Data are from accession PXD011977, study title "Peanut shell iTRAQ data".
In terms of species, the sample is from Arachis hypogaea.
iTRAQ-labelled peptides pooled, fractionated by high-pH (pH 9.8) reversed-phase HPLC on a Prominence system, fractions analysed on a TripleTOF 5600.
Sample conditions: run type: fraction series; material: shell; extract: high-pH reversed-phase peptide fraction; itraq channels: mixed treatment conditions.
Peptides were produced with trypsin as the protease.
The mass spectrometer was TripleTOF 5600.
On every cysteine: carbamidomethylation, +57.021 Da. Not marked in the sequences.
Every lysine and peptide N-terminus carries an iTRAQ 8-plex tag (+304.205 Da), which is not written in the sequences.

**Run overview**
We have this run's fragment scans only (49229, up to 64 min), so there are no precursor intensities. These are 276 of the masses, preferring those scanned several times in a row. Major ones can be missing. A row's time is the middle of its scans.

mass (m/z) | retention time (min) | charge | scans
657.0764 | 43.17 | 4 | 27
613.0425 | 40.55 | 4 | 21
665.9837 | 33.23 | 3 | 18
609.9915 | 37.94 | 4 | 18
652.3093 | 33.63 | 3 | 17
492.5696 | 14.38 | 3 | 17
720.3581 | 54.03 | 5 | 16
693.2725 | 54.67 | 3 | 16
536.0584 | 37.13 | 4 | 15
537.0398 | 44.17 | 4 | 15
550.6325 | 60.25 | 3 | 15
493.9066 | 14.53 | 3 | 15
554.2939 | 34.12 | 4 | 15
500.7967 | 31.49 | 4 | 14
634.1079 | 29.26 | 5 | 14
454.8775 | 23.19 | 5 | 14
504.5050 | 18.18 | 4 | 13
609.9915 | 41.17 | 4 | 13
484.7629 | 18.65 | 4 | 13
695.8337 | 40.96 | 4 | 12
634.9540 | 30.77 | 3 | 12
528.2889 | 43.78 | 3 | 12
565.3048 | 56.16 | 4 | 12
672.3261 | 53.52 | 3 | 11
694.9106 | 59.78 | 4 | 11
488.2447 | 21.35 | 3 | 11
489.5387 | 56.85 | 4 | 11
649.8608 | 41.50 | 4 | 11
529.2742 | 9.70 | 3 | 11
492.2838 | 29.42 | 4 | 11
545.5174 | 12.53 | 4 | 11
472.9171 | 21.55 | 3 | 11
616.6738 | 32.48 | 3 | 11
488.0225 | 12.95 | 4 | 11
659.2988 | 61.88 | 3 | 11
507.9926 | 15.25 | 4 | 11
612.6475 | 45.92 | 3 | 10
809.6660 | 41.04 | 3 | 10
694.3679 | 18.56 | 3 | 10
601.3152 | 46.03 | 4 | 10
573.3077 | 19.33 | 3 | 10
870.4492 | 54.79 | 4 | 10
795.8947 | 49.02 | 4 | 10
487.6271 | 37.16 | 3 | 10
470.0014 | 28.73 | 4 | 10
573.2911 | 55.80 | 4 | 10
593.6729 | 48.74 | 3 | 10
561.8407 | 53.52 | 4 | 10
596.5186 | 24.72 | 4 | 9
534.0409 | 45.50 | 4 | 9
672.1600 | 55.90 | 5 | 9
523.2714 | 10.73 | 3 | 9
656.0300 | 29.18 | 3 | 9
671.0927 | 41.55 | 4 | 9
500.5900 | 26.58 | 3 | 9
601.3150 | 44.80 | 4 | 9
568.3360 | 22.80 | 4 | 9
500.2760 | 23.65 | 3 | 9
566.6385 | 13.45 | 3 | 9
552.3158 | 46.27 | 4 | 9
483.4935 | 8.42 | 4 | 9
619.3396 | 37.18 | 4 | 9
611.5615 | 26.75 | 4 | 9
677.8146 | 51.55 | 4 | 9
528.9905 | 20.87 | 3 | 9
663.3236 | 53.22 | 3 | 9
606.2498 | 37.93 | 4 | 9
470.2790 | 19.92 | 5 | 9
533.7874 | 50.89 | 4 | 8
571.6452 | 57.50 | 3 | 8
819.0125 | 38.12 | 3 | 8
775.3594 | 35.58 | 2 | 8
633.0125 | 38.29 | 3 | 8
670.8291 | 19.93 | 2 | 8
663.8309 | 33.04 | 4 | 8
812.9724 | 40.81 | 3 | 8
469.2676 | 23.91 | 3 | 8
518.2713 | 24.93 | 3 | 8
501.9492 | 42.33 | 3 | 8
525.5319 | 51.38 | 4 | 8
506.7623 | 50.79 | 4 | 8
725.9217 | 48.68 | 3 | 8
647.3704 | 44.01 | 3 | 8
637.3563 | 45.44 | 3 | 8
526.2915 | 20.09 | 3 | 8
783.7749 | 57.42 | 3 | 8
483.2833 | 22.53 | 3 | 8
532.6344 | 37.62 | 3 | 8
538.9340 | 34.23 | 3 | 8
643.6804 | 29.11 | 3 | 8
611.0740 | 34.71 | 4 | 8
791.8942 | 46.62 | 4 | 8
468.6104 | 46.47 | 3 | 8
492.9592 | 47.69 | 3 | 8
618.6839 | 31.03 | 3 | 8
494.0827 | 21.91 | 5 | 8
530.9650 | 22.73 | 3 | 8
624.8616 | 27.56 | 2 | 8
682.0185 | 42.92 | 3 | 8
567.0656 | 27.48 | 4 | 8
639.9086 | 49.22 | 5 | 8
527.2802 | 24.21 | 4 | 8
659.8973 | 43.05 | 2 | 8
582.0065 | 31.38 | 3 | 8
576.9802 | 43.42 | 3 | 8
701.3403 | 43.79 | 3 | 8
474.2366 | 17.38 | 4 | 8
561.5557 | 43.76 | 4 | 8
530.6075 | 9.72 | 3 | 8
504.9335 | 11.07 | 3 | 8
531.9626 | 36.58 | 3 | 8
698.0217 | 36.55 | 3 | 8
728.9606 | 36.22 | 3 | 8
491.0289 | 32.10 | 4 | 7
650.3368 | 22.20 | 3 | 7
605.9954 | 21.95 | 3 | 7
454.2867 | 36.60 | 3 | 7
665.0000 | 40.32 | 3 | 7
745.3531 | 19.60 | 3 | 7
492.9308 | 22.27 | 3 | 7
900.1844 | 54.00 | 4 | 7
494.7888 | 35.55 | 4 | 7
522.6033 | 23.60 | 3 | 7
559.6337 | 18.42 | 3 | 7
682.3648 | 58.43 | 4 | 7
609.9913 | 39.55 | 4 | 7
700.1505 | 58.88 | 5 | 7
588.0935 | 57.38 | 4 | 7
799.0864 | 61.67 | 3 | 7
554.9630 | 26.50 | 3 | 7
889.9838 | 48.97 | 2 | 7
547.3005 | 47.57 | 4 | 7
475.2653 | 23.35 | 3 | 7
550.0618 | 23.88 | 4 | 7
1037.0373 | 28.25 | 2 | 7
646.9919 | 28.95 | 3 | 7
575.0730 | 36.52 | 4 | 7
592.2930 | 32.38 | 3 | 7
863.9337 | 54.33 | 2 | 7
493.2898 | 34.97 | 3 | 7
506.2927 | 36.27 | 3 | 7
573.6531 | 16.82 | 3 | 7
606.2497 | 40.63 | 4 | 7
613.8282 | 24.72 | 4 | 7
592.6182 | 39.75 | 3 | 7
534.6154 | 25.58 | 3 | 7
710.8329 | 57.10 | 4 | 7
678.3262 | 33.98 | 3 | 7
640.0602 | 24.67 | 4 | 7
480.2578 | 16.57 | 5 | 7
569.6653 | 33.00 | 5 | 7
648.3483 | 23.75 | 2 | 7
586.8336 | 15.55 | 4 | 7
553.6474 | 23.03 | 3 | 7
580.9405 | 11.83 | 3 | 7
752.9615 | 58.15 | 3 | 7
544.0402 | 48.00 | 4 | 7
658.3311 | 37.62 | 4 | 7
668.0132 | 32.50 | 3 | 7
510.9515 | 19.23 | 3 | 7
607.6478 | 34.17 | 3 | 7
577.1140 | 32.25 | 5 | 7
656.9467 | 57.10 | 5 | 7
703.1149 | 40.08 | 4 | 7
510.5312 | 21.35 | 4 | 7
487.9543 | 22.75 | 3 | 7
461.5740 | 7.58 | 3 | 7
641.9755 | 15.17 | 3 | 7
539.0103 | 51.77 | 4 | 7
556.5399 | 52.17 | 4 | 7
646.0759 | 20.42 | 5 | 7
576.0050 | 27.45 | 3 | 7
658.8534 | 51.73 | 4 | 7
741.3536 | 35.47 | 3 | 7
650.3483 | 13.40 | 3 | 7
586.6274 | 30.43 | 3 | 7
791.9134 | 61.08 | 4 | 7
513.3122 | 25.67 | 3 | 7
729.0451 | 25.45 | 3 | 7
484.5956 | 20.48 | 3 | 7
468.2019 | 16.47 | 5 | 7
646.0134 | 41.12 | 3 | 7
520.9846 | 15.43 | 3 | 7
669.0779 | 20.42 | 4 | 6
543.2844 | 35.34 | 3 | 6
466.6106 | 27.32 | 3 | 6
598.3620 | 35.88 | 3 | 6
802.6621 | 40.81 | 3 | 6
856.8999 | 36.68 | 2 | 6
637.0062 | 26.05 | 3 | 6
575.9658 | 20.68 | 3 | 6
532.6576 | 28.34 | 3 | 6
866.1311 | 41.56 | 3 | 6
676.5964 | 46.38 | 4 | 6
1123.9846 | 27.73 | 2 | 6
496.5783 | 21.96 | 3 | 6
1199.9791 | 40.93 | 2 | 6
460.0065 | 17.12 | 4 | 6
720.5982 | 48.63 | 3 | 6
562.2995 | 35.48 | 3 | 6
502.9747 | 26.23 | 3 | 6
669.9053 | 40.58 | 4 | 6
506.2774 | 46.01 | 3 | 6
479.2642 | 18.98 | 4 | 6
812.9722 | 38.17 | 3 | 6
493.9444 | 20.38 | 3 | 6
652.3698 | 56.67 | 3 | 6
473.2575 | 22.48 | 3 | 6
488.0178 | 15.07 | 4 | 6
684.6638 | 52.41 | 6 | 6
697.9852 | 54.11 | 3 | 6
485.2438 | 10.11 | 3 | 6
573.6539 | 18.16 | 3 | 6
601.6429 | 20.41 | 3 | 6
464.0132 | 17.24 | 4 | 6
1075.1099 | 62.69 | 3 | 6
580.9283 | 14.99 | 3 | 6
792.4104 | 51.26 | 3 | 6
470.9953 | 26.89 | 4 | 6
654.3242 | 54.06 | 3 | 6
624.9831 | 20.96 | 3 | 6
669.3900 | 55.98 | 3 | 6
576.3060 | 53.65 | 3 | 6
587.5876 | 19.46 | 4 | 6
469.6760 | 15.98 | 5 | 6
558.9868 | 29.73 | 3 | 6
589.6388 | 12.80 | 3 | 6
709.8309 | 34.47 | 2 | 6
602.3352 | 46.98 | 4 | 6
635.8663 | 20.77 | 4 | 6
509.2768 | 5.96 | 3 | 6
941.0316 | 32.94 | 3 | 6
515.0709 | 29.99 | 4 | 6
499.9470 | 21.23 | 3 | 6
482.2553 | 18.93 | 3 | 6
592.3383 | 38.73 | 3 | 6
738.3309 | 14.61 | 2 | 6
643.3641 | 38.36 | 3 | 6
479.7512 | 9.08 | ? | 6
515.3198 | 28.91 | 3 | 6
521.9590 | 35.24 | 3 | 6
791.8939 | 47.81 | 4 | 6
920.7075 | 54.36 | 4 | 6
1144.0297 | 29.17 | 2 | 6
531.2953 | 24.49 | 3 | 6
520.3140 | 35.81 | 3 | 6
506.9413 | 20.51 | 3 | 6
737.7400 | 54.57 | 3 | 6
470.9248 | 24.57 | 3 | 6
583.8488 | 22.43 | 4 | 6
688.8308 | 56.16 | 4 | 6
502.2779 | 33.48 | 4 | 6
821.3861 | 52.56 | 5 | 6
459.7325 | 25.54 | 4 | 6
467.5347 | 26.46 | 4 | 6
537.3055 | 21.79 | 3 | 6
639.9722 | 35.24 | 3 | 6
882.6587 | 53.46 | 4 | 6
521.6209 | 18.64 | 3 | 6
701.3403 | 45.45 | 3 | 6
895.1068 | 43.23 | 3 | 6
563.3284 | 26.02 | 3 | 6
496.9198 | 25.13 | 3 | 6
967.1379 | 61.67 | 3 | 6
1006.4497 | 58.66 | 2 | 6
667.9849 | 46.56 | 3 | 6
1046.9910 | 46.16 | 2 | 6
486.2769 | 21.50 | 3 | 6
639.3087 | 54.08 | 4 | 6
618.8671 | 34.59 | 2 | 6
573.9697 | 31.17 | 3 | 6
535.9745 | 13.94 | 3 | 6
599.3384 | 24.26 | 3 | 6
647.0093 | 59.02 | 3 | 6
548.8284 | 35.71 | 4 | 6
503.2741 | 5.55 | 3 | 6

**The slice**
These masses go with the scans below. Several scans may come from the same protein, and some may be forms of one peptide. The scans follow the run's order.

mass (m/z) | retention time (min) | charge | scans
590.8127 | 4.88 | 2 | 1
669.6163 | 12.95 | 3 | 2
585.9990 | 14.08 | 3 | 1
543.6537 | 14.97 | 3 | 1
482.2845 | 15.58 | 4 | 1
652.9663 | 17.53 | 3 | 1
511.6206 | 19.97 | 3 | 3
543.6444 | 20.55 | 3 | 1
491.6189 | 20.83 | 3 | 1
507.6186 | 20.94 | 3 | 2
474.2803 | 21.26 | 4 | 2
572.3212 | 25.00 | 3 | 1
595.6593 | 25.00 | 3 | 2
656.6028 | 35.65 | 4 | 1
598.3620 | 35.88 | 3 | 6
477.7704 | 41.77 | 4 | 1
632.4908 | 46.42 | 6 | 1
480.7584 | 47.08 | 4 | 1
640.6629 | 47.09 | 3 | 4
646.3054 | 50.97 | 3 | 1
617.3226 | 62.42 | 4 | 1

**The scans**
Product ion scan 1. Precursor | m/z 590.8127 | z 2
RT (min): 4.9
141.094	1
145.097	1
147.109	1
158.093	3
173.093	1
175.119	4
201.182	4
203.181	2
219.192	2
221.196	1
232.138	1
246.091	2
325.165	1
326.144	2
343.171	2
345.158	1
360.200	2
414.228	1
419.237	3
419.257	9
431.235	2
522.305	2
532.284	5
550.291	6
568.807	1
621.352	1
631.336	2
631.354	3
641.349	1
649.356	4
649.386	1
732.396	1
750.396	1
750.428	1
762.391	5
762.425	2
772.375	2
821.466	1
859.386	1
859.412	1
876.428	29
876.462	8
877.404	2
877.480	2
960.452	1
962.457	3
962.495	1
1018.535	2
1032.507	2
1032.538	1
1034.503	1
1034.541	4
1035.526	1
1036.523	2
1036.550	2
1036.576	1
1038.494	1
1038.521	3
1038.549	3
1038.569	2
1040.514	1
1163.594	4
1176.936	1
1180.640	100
Peaks accounted for: y1 = 175.119, y2 = 232.138, y3 = 360.200, y4 = 431.235, y5 = 532.284, y6 = 631.354, y7 = 762.391, b1 = 419.257, b2 = 550.291, b3 = 649.356, b4 = 750.428, b5 = 821.466, y1-NH3 = 158.093, y3-NH3 = 343.171, b4-H2O = 732.396, a2 = 522.305, p = 1180.640
Best candidate: NMVTAQGR
Confidence: 99%

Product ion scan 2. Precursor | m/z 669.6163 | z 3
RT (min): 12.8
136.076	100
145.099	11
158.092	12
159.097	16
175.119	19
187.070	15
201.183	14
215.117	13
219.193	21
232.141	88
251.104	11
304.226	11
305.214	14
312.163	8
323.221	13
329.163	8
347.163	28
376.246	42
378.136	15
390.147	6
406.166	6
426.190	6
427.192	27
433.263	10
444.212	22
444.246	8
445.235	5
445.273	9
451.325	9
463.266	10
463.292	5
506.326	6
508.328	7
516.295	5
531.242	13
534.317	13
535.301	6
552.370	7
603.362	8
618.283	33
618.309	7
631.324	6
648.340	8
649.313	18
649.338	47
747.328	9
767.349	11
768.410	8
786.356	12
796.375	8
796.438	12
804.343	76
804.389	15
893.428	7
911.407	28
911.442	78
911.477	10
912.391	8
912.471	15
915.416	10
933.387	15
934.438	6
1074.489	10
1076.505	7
Peaks accounted for: y1 = 175.119, y2 = 232.141, y3 = 347.163, y4 = 444.212, y5 = 531.242, y6 = 618.283, y7 = 747.328, y8 = 804.343, y9 = 933.387, b1 = 376.246, b2 = 463.292, b3 = 534.317, b4 = 649.338, b6 = 911.442, b7 = 1074.489, y1-NH3 = 158.092, y2-NH3 = 215.117, y4-NH3 = 427.192, y8-H2O = 786.356, b2-H2O = 445.273, b3-H2O = 516.295, b4-H2O = 631.324, b6-H2O = 893.428, a3 = 506.326, int AD = 187.070, imm. Y = 136.076, cleaved tag = 305.214
Best candidate: ASADFDYEGESSPN(deam)GR
Confidence: 99%

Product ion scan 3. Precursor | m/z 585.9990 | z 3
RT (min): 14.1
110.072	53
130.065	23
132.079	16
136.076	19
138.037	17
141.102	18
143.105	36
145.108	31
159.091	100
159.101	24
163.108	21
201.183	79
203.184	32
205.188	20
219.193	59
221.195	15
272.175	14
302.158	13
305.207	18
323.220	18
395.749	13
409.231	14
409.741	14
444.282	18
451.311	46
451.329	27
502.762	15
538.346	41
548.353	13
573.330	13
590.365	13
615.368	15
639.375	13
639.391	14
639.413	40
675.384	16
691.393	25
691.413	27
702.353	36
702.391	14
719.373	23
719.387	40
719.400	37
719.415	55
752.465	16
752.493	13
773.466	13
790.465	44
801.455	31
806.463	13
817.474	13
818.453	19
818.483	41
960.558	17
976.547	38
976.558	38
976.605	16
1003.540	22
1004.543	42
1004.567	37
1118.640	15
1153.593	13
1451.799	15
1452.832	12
Peaks accounted for: y1 = 451.311, y2 = 538.346, y3 = 639.391, y4 = 752.493, b2 = 590.365, b3 = 719.400, b4 = 818.453, b4++ = 409.741, b5 = 1004.543, b5++ = 502.762, y8-H2O++ = 639.375, b2-NH3 = 573.330, b3-NH3 = 702.391, b4-NH3 = 801.455, a3 = 691.413, a4 = 790.465, a5 = 976.547, imm. W = 159.091, cleaved tag = 305.207
Best candidate: REEVWITSK
Confidence: 95%

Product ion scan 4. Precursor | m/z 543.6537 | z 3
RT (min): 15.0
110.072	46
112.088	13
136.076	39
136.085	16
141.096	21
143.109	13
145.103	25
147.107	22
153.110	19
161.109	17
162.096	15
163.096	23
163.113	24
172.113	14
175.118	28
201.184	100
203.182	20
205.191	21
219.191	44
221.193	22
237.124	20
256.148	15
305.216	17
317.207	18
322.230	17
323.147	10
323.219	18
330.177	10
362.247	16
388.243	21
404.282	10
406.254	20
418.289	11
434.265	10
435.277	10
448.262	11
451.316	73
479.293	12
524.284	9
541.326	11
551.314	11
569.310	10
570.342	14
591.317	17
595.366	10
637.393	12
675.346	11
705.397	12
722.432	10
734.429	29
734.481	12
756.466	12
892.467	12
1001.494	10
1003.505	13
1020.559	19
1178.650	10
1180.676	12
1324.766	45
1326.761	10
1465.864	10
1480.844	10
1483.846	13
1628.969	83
Peaks accounted for: y1 = 451.316, y2 = 637.393, y3 = 734.429, b1 = 406.254, b2 = 569.310, b5++ = 448.262, b7 = 1178.650, b2-H2O = 551.314, a2 = 541.326, p = 1628.969, imm. R-NH3 = 112.088, imm. Y = 136.076
Best candidate: TYLGRPWK
Confidence: 99%

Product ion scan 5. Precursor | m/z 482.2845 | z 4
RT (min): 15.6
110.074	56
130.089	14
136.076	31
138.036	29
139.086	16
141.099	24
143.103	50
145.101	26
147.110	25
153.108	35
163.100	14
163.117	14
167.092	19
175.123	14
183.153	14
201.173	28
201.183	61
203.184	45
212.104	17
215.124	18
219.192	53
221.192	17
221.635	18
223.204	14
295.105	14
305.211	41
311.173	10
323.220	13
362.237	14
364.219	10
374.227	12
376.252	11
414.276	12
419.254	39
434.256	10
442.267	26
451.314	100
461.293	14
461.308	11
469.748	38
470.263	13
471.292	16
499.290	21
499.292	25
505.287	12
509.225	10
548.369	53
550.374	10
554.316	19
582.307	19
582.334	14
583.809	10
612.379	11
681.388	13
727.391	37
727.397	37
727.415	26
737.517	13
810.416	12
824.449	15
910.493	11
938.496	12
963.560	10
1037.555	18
Peaks accounted for: y1 = 451.314, y2 = 548.369, b1 = 442.267, b1++ = 221.635, b2 = 499.292, b3 = 612.379, b4 = 727.397, b5 = 824.449, b6 = 938.496, b6++ = 469.748, b7 = 1037.555, b8++ = 583.809, b10-NH3++ = 681.388, a1 = 414.276, a2 = 471.292, a6 = 910.493, p++ = 963.560, int PNV = 311.173, imm. H = 110.074, cleaved tag = 305.211
Best candidate: HGLDPNVEIVPK
Confidence: 99%

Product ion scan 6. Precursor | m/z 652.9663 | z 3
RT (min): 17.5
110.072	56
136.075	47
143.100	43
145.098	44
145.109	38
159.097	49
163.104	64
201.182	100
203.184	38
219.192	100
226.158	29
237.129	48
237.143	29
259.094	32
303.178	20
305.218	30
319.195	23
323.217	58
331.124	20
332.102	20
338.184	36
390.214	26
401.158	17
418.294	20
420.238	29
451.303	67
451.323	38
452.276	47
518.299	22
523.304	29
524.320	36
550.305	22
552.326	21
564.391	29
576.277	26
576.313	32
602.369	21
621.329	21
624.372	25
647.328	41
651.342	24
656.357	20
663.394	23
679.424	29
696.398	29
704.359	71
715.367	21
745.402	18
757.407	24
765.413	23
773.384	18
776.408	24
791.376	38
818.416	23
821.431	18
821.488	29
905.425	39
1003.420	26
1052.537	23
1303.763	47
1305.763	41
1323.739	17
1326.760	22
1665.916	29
Peaks accounted for: y3 = 303.178, y4 = 390.214, y5 = 576.277, y6 = 647.328, y7 = 704.359, y8 = 791.376, y9 = 905.425, b1 = 452.276, b2 = 523.304, b7 = 1052.537, y8-H2O = 773.384, y10-NH3 = 1003.420, b5-H2O = 818.416, a3 = 624.372, int TDN = 331.124, cleaved tag = 305.218
Best candidate: FAEPSTDNSGAWSGAR
Confidence: 99%

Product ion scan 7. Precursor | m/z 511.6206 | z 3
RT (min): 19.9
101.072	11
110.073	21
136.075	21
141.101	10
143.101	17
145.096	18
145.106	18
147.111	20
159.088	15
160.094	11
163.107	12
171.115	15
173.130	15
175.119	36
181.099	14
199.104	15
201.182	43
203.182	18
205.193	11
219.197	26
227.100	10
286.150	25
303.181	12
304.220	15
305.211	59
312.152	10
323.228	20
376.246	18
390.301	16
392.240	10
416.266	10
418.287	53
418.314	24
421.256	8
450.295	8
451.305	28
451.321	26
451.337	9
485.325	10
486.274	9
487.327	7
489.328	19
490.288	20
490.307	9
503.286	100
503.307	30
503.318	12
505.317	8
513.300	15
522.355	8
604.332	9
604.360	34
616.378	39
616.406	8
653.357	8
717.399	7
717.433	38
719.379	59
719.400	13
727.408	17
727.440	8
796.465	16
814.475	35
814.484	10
Peaks accounted for: y1 = 175.119, y2 = 303.181, y3 = 416.266, y4 = 503.286, y5 = 616.378, y6 = 717.433, y7 = 814.475, b1 = 418.287, b2 = 489.328, b3 = 604.360, b4 = 719.379, y2-NH3 = 286.150, y4-NH3 = 486.274, y7-H2O = 796.465, a1 = 390.301, imm. Q = 101.072, cleaved tag = 305.211
Best candidate: LADDPTISLQR
Confidence: 99%

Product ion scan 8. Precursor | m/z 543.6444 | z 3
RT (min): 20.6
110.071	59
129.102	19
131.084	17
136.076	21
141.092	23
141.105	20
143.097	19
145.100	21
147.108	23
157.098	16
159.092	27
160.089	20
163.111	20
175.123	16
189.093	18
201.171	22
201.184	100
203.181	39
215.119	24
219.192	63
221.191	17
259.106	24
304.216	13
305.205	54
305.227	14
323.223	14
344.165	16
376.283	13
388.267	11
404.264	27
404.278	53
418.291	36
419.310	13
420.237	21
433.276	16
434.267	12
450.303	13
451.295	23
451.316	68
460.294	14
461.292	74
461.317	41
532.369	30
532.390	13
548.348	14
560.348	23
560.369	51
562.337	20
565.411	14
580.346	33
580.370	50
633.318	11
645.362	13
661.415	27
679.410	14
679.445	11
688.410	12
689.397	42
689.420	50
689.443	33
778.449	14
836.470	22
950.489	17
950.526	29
Peaks accounted for: y1 = 451.316, y2 = 580.370, y3 = 679.445, b1 = 404.278, b2 = 461.292, b3 = 560.369, b4 = 689.420, b5 = 836.470, b6 = 950.526, y2-H2O = 562.337, y3-H2O = 661.415, a1 = 376.283, a3 = 532.369
Best candidate: VGVEFNVEK
Confidence: 99%

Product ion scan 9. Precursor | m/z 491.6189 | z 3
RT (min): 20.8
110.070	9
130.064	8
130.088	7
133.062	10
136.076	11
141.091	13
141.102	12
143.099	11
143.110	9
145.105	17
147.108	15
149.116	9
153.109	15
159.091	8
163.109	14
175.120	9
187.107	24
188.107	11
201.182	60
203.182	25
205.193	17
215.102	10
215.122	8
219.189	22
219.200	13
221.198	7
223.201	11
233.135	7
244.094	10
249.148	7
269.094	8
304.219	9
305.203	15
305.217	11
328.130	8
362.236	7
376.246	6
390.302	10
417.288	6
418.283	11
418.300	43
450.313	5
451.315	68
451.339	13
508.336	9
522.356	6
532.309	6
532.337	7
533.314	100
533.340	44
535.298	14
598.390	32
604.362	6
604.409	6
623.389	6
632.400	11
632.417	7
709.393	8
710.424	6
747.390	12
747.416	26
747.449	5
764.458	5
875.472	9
Peaks accounted for: y1 = 451.315, y2 = 598.390, b1 = 418.300, b2 = 533.314, b3 = 632.400, b4 = 747.416, b5 = 875.472, y3-NH3 = 709.393, a1 = 390.302, a3 = 604.409
Best candidate: LDVDQFK
Confidence: 98%

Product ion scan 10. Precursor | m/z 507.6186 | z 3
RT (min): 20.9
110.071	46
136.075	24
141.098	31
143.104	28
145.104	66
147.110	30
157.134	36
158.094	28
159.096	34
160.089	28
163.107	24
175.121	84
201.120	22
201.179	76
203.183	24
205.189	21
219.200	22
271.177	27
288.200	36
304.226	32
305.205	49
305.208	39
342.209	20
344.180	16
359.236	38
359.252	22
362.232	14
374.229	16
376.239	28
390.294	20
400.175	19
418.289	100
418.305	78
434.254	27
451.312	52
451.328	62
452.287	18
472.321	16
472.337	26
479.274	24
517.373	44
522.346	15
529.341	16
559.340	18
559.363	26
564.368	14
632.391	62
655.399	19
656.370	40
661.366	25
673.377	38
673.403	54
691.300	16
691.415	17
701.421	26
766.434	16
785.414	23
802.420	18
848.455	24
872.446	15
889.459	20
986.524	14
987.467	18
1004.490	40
Peaks accounted for: y1 = 175.121, y2 = 288.200, y3 = 359.236, y4 = 472.321, y5 = 559.363, y6 = 673.403, y7 = 802.420, y8 = 889.459, y9 = 1004.490, b1 = 418.289, b2 = 517.373, b3 = 632.391, b5 = 848.455, y1-NH3 = 158.094, y2-NH3 = 271.177, y3-NH3 = 342.209, y6-H2O = 655.399, y6-NH3 = 656.370, y7-NH3 = 785.414, y8-NH3 = 872.446, y9-H2O = 986.524, y9-NH3 = 987.467, b4-H2O = 701.421, a1 = 390.294, int SL = 201.120, cleaved tag = 305.208
Best candidate: LVDSENSLAIR
Confidence: 99%

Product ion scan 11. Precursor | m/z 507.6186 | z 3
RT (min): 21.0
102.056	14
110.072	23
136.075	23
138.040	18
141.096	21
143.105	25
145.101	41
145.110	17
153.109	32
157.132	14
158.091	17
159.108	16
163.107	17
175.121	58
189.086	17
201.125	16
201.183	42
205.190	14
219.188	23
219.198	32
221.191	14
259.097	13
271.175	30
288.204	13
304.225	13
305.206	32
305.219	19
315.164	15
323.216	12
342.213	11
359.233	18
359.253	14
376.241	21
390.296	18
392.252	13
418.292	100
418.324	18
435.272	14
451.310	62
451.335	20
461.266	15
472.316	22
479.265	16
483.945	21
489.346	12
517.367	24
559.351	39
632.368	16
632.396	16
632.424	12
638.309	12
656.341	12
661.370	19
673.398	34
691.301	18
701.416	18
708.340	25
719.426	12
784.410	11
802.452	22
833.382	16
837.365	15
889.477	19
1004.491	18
The same precursor as scan 10 and at about the same time. The peaks in common include scan 10's y1, y2, y3, y4, y5, y6, y8 and y9.
Peaks accounted for: y1 = 175.121, y2 = 288.204, y3 = 359.233, y4 = 472.316, y5 = 559.351, y6 = 673.398, y7 = 802.452, y8 = 889.477, y9 = 1004.491, b1 = 418.292, b2 = 517.367, b3 = 632.396, b4 = 719.426, y1-NH3 = 158.091, y2-NH3 = 271.175, y3-NH3 = 342.213, y7-H2O = 784.410, b4-H2O = 701.416, a1 = 390.296, int NSL = 315.164, imm. E = 102.056
Best candidate: LVDSENSLAIR
Confidence: 99%

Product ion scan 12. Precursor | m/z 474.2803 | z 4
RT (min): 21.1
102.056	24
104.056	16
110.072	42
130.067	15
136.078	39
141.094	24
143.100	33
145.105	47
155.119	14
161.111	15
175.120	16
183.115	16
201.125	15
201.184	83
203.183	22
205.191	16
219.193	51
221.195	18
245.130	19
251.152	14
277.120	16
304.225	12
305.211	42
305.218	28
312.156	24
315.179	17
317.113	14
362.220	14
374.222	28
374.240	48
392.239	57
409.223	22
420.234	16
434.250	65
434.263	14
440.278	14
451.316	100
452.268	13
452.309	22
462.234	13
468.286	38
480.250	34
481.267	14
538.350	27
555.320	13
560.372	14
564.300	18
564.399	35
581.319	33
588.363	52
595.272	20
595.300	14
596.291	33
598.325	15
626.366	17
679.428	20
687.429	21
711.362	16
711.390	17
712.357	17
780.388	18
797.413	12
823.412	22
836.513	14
Peaks accounted for: y1 = 451.316, y2 = 564.399, y3 = 679.428, b1 = 392.239, b3 = 588.363, b4 = 687.429, a3 = 560.372, cleaved tag = 305.211
Best candidate: SPVVVDSNIDLK
Confidence: 99%

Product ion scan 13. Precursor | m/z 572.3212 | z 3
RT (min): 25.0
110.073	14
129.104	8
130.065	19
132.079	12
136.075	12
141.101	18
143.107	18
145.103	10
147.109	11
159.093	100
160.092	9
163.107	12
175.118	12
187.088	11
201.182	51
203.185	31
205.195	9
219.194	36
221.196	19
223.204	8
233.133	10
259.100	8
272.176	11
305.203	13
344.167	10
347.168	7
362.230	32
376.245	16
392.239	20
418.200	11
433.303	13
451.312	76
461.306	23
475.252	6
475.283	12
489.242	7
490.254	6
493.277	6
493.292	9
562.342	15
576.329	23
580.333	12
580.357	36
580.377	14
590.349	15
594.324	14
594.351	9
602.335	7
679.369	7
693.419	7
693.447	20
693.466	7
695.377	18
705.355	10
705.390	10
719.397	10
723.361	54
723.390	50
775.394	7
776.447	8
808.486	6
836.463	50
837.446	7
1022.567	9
Peaks accounted for: y1 = 451.312, y2 = 580.357, y3 = 693.447, b1 = 392.239, b2 = 493.292, b3 = 594.351, b4 = 723.390, b5 = 836.463, b6 = 1022.567, y1-H2O = 433.303, y2-H2O = 562.342, b2-H2O = 475.283, b3-H2O = 576.329, b4-H2O = 705.355, a4 = 695.377, imm. W = 159.093
Best candidate: STTELWLEK
Confidence: 99%

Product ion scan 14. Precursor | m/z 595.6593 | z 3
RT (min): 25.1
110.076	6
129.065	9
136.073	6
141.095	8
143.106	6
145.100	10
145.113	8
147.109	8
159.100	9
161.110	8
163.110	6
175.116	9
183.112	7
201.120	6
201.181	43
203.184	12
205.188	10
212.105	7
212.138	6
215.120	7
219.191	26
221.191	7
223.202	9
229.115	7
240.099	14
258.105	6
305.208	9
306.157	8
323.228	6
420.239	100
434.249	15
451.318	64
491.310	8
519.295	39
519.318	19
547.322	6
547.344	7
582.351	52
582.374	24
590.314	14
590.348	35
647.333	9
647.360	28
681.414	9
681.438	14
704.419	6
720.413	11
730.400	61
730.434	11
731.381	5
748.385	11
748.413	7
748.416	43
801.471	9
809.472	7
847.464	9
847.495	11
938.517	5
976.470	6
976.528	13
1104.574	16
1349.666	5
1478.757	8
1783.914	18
Peaks accounted for: y1 = 451.318, y2 = 582.351, y3 = 681.438, y4 = 809.472, y5 = 938.517, y6++ = 519.295, b1 = 420.239, b2 = 519.318, b3 = 590.348, b4 = 647.360, b5 = 748.413, b6 = 847.495, b7 = 976.528, b8 = 1104.574, b5-H2O = 730.400, a2 = 491.310, a5 = 720.413, int AG = 129.065, int TV-H2O = 183.112, int TV = 201.120, int VE = 229.115, int EQ-H2O = 240.099, int EQ = 258.105, cleaved tag = 305.208
Best candidate: DVAGTVEQVMK
Confidence: 99%

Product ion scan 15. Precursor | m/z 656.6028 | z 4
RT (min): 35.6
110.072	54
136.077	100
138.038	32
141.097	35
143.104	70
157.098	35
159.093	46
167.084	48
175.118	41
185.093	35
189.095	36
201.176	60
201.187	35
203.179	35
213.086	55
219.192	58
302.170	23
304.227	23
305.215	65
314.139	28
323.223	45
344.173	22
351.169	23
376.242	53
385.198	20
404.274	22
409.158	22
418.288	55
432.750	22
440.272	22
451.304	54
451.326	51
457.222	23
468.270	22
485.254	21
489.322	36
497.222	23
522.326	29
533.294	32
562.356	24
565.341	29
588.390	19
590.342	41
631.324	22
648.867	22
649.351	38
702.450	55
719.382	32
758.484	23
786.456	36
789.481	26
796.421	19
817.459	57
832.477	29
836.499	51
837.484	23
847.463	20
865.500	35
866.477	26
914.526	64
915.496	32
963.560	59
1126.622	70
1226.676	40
Peaks accounted for: y1 = 175.118, y6 = 702.450, y8 = 914.526, b4++ = 432.750, b5 = 963.560, b6 = 1126.622, b8++ = 648.867, y11-H2O++ = 590.342, b4-NH3 = 847.463, b11-H2O++ = 796.421, int TIS = 302.170, imm. Y = 136.077, cleaved tag = 305.215
Best candidate: RFQQVYVAEPSVPDTISILR selected as M+1
Confidence: 90%

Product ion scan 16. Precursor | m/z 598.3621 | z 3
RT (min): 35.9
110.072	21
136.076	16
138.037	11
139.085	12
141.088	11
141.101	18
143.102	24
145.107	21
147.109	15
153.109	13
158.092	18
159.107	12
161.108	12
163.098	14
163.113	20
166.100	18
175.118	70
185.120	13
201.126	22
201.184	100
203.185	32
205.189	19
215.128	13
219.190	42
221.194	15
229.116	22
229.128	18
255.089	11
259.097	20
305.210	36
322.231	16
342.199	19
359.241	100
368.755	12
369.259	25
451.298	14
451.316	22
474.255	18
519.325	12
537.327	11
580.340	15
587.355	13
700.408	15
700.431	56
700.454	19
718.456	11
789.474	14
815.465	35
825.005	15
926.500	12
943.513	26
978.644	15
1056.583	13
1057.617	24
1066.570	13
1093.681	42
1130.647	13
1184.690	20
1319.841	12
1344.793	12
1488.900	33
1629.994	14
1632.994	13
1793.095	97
Peaks accounted for: y1 = 175.118, y3 = 359.241, y4 = 474.255, y5 = 587.355, y6 = 700.431, y7 = 815.465, y8 = 943.513, y9 = 1056.583, b1++ = 369.259, b3 = 978.644, b4 = 1093.681, b6 = 1319.841, y1-NH3 = 158.092, y2-NH3 = 229.128, y6-NH3++ = 342.199, y8-NH3 = 926.500, p = 1793.095, cleaved tag = 305.210
Best candidate: KLQDLLDIAR
Confidence: 99%

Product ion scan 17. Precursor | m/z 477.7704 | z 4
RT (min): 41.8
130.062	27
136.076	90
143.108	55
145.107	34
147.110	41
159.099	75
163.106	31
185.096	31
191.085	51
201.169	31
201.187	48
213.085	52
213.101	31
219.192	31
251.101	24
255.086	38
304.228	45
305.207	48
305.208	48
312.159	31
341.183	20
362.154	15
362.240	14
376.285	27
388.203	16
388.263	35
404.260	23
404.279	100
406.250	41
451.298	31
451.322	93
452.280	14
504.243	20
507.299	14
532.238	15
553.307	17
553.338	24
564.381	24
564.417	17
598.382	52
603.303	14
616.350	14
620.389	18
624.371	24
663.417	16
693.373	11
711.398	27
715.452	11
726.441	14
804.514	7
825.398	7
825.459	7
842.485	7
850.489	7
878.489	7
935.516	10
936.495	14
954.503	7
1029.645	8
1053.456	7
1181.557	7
Peaks accounted for: y1 = 451.322, y2 = 598.382, y3 = 726.441, b1 = 404.279, b3 = 616.350, b4 = 715.452, b5 = 878.489, b6 = 935.516, a1 = 376.285, a5 = 850.489, int PDV = 312.159, int PDVYG = 532.238, imm. Y = 136.076, cleaved tag = 305.208
Best candidate: VPDVYGVFQFK selected as M+1
Confidence: 99%

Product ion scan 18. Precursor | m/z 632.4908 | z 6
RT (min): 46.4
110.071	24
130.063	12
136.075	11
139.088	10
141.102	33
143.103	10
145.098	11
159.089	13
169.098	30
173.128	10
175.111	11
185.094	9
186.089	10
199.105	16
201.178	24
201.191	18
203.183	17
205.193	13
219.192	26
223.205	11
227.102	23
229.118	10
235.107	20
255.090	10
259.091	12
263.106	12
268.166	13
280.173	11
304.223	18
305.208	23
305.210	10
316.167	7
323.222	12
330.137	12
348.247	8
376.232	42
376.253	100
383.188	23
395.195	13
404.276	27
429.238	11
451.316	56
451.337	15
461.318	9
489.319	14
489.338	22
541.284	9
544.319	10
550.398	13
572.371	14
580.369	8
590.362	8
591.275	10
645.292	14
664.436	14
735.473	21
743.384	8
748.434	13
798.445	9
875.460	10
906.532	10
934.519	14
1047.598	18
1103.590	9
Peaks accounted for: y1 = 451.316, y2 = 550.398, y3 = 664.436, y4 = 735.473, b1 = 376.253, b2 = 489.338, b3 = 590.362, b5 = 748.434, b6 = 934.519, b7 = 1047.598, b12++ = 798.445, b3-H2O = 572.371, a1 = 348.247, a6 = 906.532, int PAV = 268.166, int PAVD = 383.188, int PEPA = 395.195, int PAVDFD = 645.292, imm. H = 110.071, imm. W = 159.089, cleaved tag = 305.210
Best candidate: AITTGWLHPSINQFNPEPAVDFDTVANVK
Confidence: 90%

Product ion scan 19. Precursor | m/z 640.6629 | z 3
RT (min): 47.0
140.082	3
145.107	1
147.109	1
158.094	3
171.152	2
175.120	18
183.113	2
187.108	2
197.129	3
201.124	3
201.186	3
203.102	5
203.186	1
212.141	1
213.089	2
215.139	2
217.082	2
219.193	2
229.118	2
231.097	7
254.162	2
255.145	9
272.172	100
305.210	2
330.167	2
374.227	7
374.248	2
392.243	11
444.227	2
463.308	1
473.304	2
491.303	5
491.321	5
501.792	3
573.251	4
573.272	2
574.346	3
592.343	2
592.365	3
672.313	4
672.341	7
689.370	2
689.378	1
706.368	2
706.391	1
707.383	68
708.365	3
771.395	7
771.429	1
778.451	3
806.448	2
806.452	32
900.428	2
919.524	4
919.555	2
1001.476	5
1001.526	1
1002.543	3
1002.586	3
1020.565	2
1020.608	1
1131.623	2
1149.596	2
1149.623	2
Peaks accounted for: y1 = 175.120, y2 = 272.172, y4 = 444.227, y5 = 573.272, y6 = 672.341, y7 = 771.395, y8 = 900.428, y9 = 1001.476, b1 = 392.243, b2 = 491.321, b3 = 592.365, b4 = 707.383, b5 = 806.452, b6 = 919.555, b7 = 1020.608, b8 = 1149.623, y1-NH3 = 158.094, y2-H2O = 254.162, y2-NH3 = 255.145, y13-H2O++ = 706.368, b2-H2O = 473.304, b3-H2O = 574.346, b4-H2O = 689.378, b7-H2O = 1002.586, b8-H2O = 1131.623, a2 = 463.308, int VT-H2O = 183.113, int IT-H2O = 197.129, int VT = 201.124, int TE-CO = 203.102, int DP = 213.089, int IT = 215.139, int TD = 217.082, int EV = 229.118, int TE = 231.097, int TEV = 330.167, cleaved tag = 305.210
Best candidate: SVTDVITEVVEGDPR
Confidence: 99%

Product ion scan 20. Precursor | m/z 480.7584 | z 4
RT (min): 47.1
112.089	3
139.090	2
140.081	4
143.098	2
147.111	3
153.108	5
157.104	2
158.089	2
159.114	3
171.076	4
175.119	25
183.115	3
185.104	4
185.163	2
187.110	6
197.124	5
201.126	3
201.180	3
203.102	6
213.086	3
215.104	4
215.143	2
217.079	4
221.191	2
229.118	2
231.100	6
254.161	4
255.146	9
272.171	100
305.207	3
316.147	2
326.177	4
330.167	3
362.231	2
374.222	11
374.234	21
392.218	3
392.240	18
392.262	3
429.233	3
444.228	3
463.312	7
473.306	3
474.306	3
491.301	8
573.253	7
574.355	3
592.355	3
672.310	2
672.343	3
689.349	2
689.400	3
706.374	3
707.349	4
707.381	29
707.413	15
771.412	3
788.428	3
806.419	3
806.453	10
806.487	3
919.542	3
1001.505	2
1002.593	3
The same neutral mass as scan 19, in a different charge state and at about the same time. Recurring here: scan 19's b4, b5, b6, y1, y2, y4, y6 and y7.
Peaks accounted for: y1 = 175.119, y2 = 272.171, y4 = 444.228, y5 = 573.253, y6 = 672.343, y7 = 771.412, y9 = 1001.505, b1 = 392.240, b2 = 491.301, b3 = 592.355, b4 = 707.381, b5 = 806.453, b6 = 919.542, y1-H2O = 157.104, y1-NH3 = 158.089, y2-H2O = 254.161, y2-NH3 = 255.146, y3-H2O++ = 185.104, y13-H2O++ = 706.374, b2-H2O = 473.306, b3-H2O = 574.355, b4-H2O = 689.400, b5-H2O = 788.428, b7-H2O = 1002.593, a2 = 463.312, int VT-H2O = 183.115, int DV-CO = 187.110, int VT = 201.126, int TE-CO = 203.102, int DP = 213.086, int DV = 215.104, int TD = 217.079, int EV = 229.118, int TE = 231.100, int VTD = 316.147, int TEV = 330.167, int TDVI = 429.233, imm. R-NH3 = 112.089, cleaved tag = 305.207
Best candidate: SVTDVITEVVEGDPR
Confidence: 99%

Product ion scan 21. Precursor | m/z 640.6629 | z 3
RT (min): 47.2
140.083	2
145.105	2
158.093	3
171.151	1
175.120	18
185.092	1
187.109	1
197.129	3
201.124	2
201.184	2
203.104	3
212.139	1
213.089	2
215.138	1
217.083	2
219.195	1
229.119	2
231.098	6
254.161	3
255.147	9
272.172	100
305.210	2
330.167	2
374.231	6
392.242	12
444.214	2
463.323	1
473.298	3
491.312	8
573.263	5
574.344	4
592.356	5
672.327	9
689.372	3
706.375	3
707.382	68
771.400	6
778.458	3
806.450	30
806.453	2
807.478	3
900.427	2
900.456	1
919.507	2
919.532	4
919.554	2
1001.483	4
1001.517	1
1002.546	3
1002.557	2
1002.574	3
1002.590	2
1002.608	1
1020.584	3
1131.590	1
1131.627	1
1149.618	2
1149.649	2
The same precursor as scan 19 and at about the same time. The peaks in common include scan 19's b5, b8, y1, y2, y5, y6, y7 and y9.
Peaks accounted for: y1 = 175.120, y2 = 272.172, y4 = 444.214, y5 = 573.263, y6 = 672.327, y7 = 771.400, y8 = 900.456, y9 = 1001.483, b1 = 392.242, b2 = 491.312, b3 = 592.356, b4 = 707.382, b5 = 806.453, b6 = 919.532, b7 = 1020.584, b8 = 1149.618, y1-NH3 = 158.093, y2-H2O = 254.161, y2-NH3 = 255.147, y3-H2O++ = 185.092, b2-H2O = 473.298, b3-H2O = 574.344, b4-H2O = 689.372, b7-H2O = 1002.574, b8-H2O = 1131.627, a2 = 463.323, a5 = 778.458, int IT-H2O = 197.129, int VT = 201.124, int TE-CO = 203.104, int DP = 213.089, int IT = 215.138, int TD = 217.083, int EV = 229.119, int TE = 231.098, int TEV = 330.167, cleaved tag = 305.210
Best candidate: SVTDVITEVVEGDPR
Confidence: 99%

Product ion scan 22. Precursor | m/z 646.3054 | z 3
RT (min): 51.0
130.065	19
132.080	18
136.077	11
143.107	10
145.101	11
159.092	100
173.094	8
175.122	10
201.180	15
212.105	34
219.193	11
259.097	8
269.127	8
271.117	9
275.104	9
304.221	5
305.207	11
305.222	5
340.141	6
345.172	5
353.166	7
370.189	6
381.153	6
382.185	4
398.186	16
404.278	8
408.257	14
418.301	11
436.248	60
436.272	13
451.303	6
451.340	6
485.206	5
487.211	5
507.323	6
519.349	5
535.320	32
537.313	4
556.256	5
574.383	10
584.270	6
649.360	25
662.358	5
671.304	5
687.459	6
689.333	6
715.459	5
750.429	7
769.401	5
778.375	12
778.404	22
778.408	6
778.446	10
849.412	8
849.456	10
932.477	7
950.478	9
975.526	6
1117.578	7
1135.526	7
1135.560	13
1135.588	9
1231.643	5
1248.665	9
Peaks accounted for: b1 = 436.248, b2 = 535.320, b3 = 649.360, b4 = 778.408, b5 = 849.456, b6 = 950.478, b8 = 1135.560, b9 = 1248.665, y5-H2O = 671.304, b6-H2O = 932.477, b8-H2O = 1117.578, b9-NH3 = 1231.643, a1 = 408.257, a2 = 507.323, int AT = 173.094, int PN = 212.105, int PNW = 398.186, int NWW = 487.211, imm. W = 159.092, cleaved tag = 305.207
Best candidate: MVNEATANIPNWWS
Confidence: 99%

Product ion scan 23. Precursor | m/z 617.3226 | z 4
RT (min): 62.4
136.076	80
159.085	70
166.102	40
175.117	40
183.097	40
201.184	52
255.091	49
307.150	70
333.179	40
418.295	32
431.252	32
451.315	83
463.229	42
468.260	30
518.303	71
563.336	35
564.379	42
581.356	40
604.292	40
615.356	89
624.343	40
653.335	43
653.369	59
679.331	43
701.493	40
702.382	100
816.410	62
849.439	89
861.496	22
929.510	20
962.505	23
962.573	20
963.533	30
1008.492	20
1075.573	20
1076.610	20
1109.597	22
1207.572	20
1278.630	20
Peaks accounted for: y1 = 175.117, y4 = 518.303, y5 = 615.356, y6 = 702.382, y7 = 849.439, y8 = 962.505, y9 = 1075.573, b1 = 468.260, b3 = 653.369, b4 = 816.410, b5 = 929.510, b7 = 1207.572, b8 = 1278.630, imm. Y = 136.076
Best candidate: YGQYLYDALILFSPTIER
Confidence: 99%

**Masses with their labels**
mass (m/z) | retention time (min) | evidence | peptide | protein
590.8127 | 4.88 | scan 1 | NMVTAQGR | Pectinesterase (A0A445D7V0)
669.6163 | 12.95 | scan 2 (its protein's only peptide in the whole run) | ASADFDYEGESSPN(deam)GR | DNA/RNA-binding protein Alba-like domain-containing protein (A0A445CJR0) (rests on one peptide)
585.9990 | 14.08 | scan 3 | REEVWITSK | NADP-dependent oxidoreductase domain-containing protein (A0A445AJC3)
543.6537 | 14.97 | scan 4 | TYLGRPWK | Pectinesterase (A0A445D7V0)
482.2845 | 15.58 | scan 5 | HGLDPNVEIVPK | BAT2 N-terminal domain-containing protein (A0A445AUC0)
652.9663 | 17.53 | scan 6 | FAEPSTDNSGAWSGAR | BAT2 N-terminal domain-containing protein (A0A445AUC0)
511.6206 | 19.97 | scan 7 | LADDPTISLQR | Dolichyl-diphosphooligosaccharide--protein glycosyltransferase 48 kDa subunit (A0A445A8R7)
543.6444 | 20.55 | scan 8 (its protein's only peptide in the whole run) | VGVEFNVEK | beta-galactosidase (A0A444Y0S2) (rests on one peptide)
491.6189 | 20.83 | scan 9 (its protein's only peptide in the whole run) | LDVDQFK | Uncharacterized protein (A0A444ZRP5) (rests on one peptide)
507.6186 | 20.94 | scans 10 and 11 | LVDSENSLAIR | Protein TPLATE (A0A444YSY4)
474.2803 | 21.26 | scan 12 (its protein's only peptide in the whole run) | SPVVVDSNIDLK | Aldehyde dehydrogenase (A0A445CDC1) (rests on one peptide)
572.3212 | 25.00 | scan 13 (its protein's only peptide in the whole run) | STTELWLEK | DUF7906 domain-containing protein (A0A445EMB8) (rests on one peptide)
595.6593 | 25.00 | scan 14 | DVAGTVEQVMK | 4-hydroxy-3-methylbut-2-en-1-yl diphosphate synthase (ferredoxin), chloroplastic (A0A445BVW2)
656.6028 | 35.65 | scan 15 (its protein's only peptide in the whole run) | RFQQVYVAEPSVPDTISILR selected as M+1 | Chaperone protein ClpB1 (A0A445EJN5) (rests on one peptide)
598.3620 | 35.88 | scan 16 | KLQDLLDIAR | NADP-dependent oxidoreductase domain-containing protein (A0A445AJC3)
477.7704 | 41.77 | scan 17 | VPDVYGVFQFK selected as M+1 | Dolichyl-diphosphooligosaccharide--protein glycosyltransferase 48 kDa subunit (A0A445A8R7)
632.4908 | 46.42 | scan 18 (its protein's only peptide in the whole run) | AITTGWLHPSINQFNPEPAVDFDTVANVK | 3-oxoacyl-[acyl-carrier-protein] synthase I, chloroplastic (A0A445DMI3) (rests on one peptide)
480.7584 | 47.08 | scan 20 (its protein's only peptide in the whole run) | SVTDVITEVVEGDPR | Universal stress protein (B4UW73) (rests on one peptide)
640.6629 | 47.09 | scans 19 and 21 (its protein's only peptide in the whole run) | SVTDVITEVVEGDPR | Universal stress protein (B4UW73) (rests on one peptide)
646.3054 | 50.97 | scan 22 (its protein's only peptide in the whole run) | MVNEATANIPNWWS | Hydroxyproline O-arabinosyltransferase-like domain-containing protein (A0A444YV49) (rests on one peptide)
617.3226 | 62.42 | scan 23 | YGQYLYDALILFSPTIER | Dolichyl-diphosphooligosaccharide--protein glycosyltransferase 48 kDa subunit (A0A445A8R7)

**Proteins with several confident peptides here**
- Scans 1 and 4: 2 peptides of Pectinesterase (Ahy_A05g025042, A0A445D7V0). These scans cover residues 415-422 and 453-460 of its 553 residues.
- Scans 3 and 16: 2 peptides of NADP-dependent oxidoreductase domain-containing protein (Ahy_B02g060791, A0A445AJC3). These scans cover residues 74-82 and 165-174 of its 328 residues.
- Scans 5 and 6: 2 peptides of BAT2 N-terminal domain-containing protein (Ahy_B01g054763, A0A445AUC0). These scans cover residues 43-54 and 159-174 of its 768 residues.
- Scans 7, 17 and 23: 3 peptides of Dolichyl-diphosphooligosaccharide--protein glycosyltransferase 48 kDa subunit (Ahy_B03g068147, A0A445A8R7). These scans cover residues 61-89 and 365-375 of its 434 residues.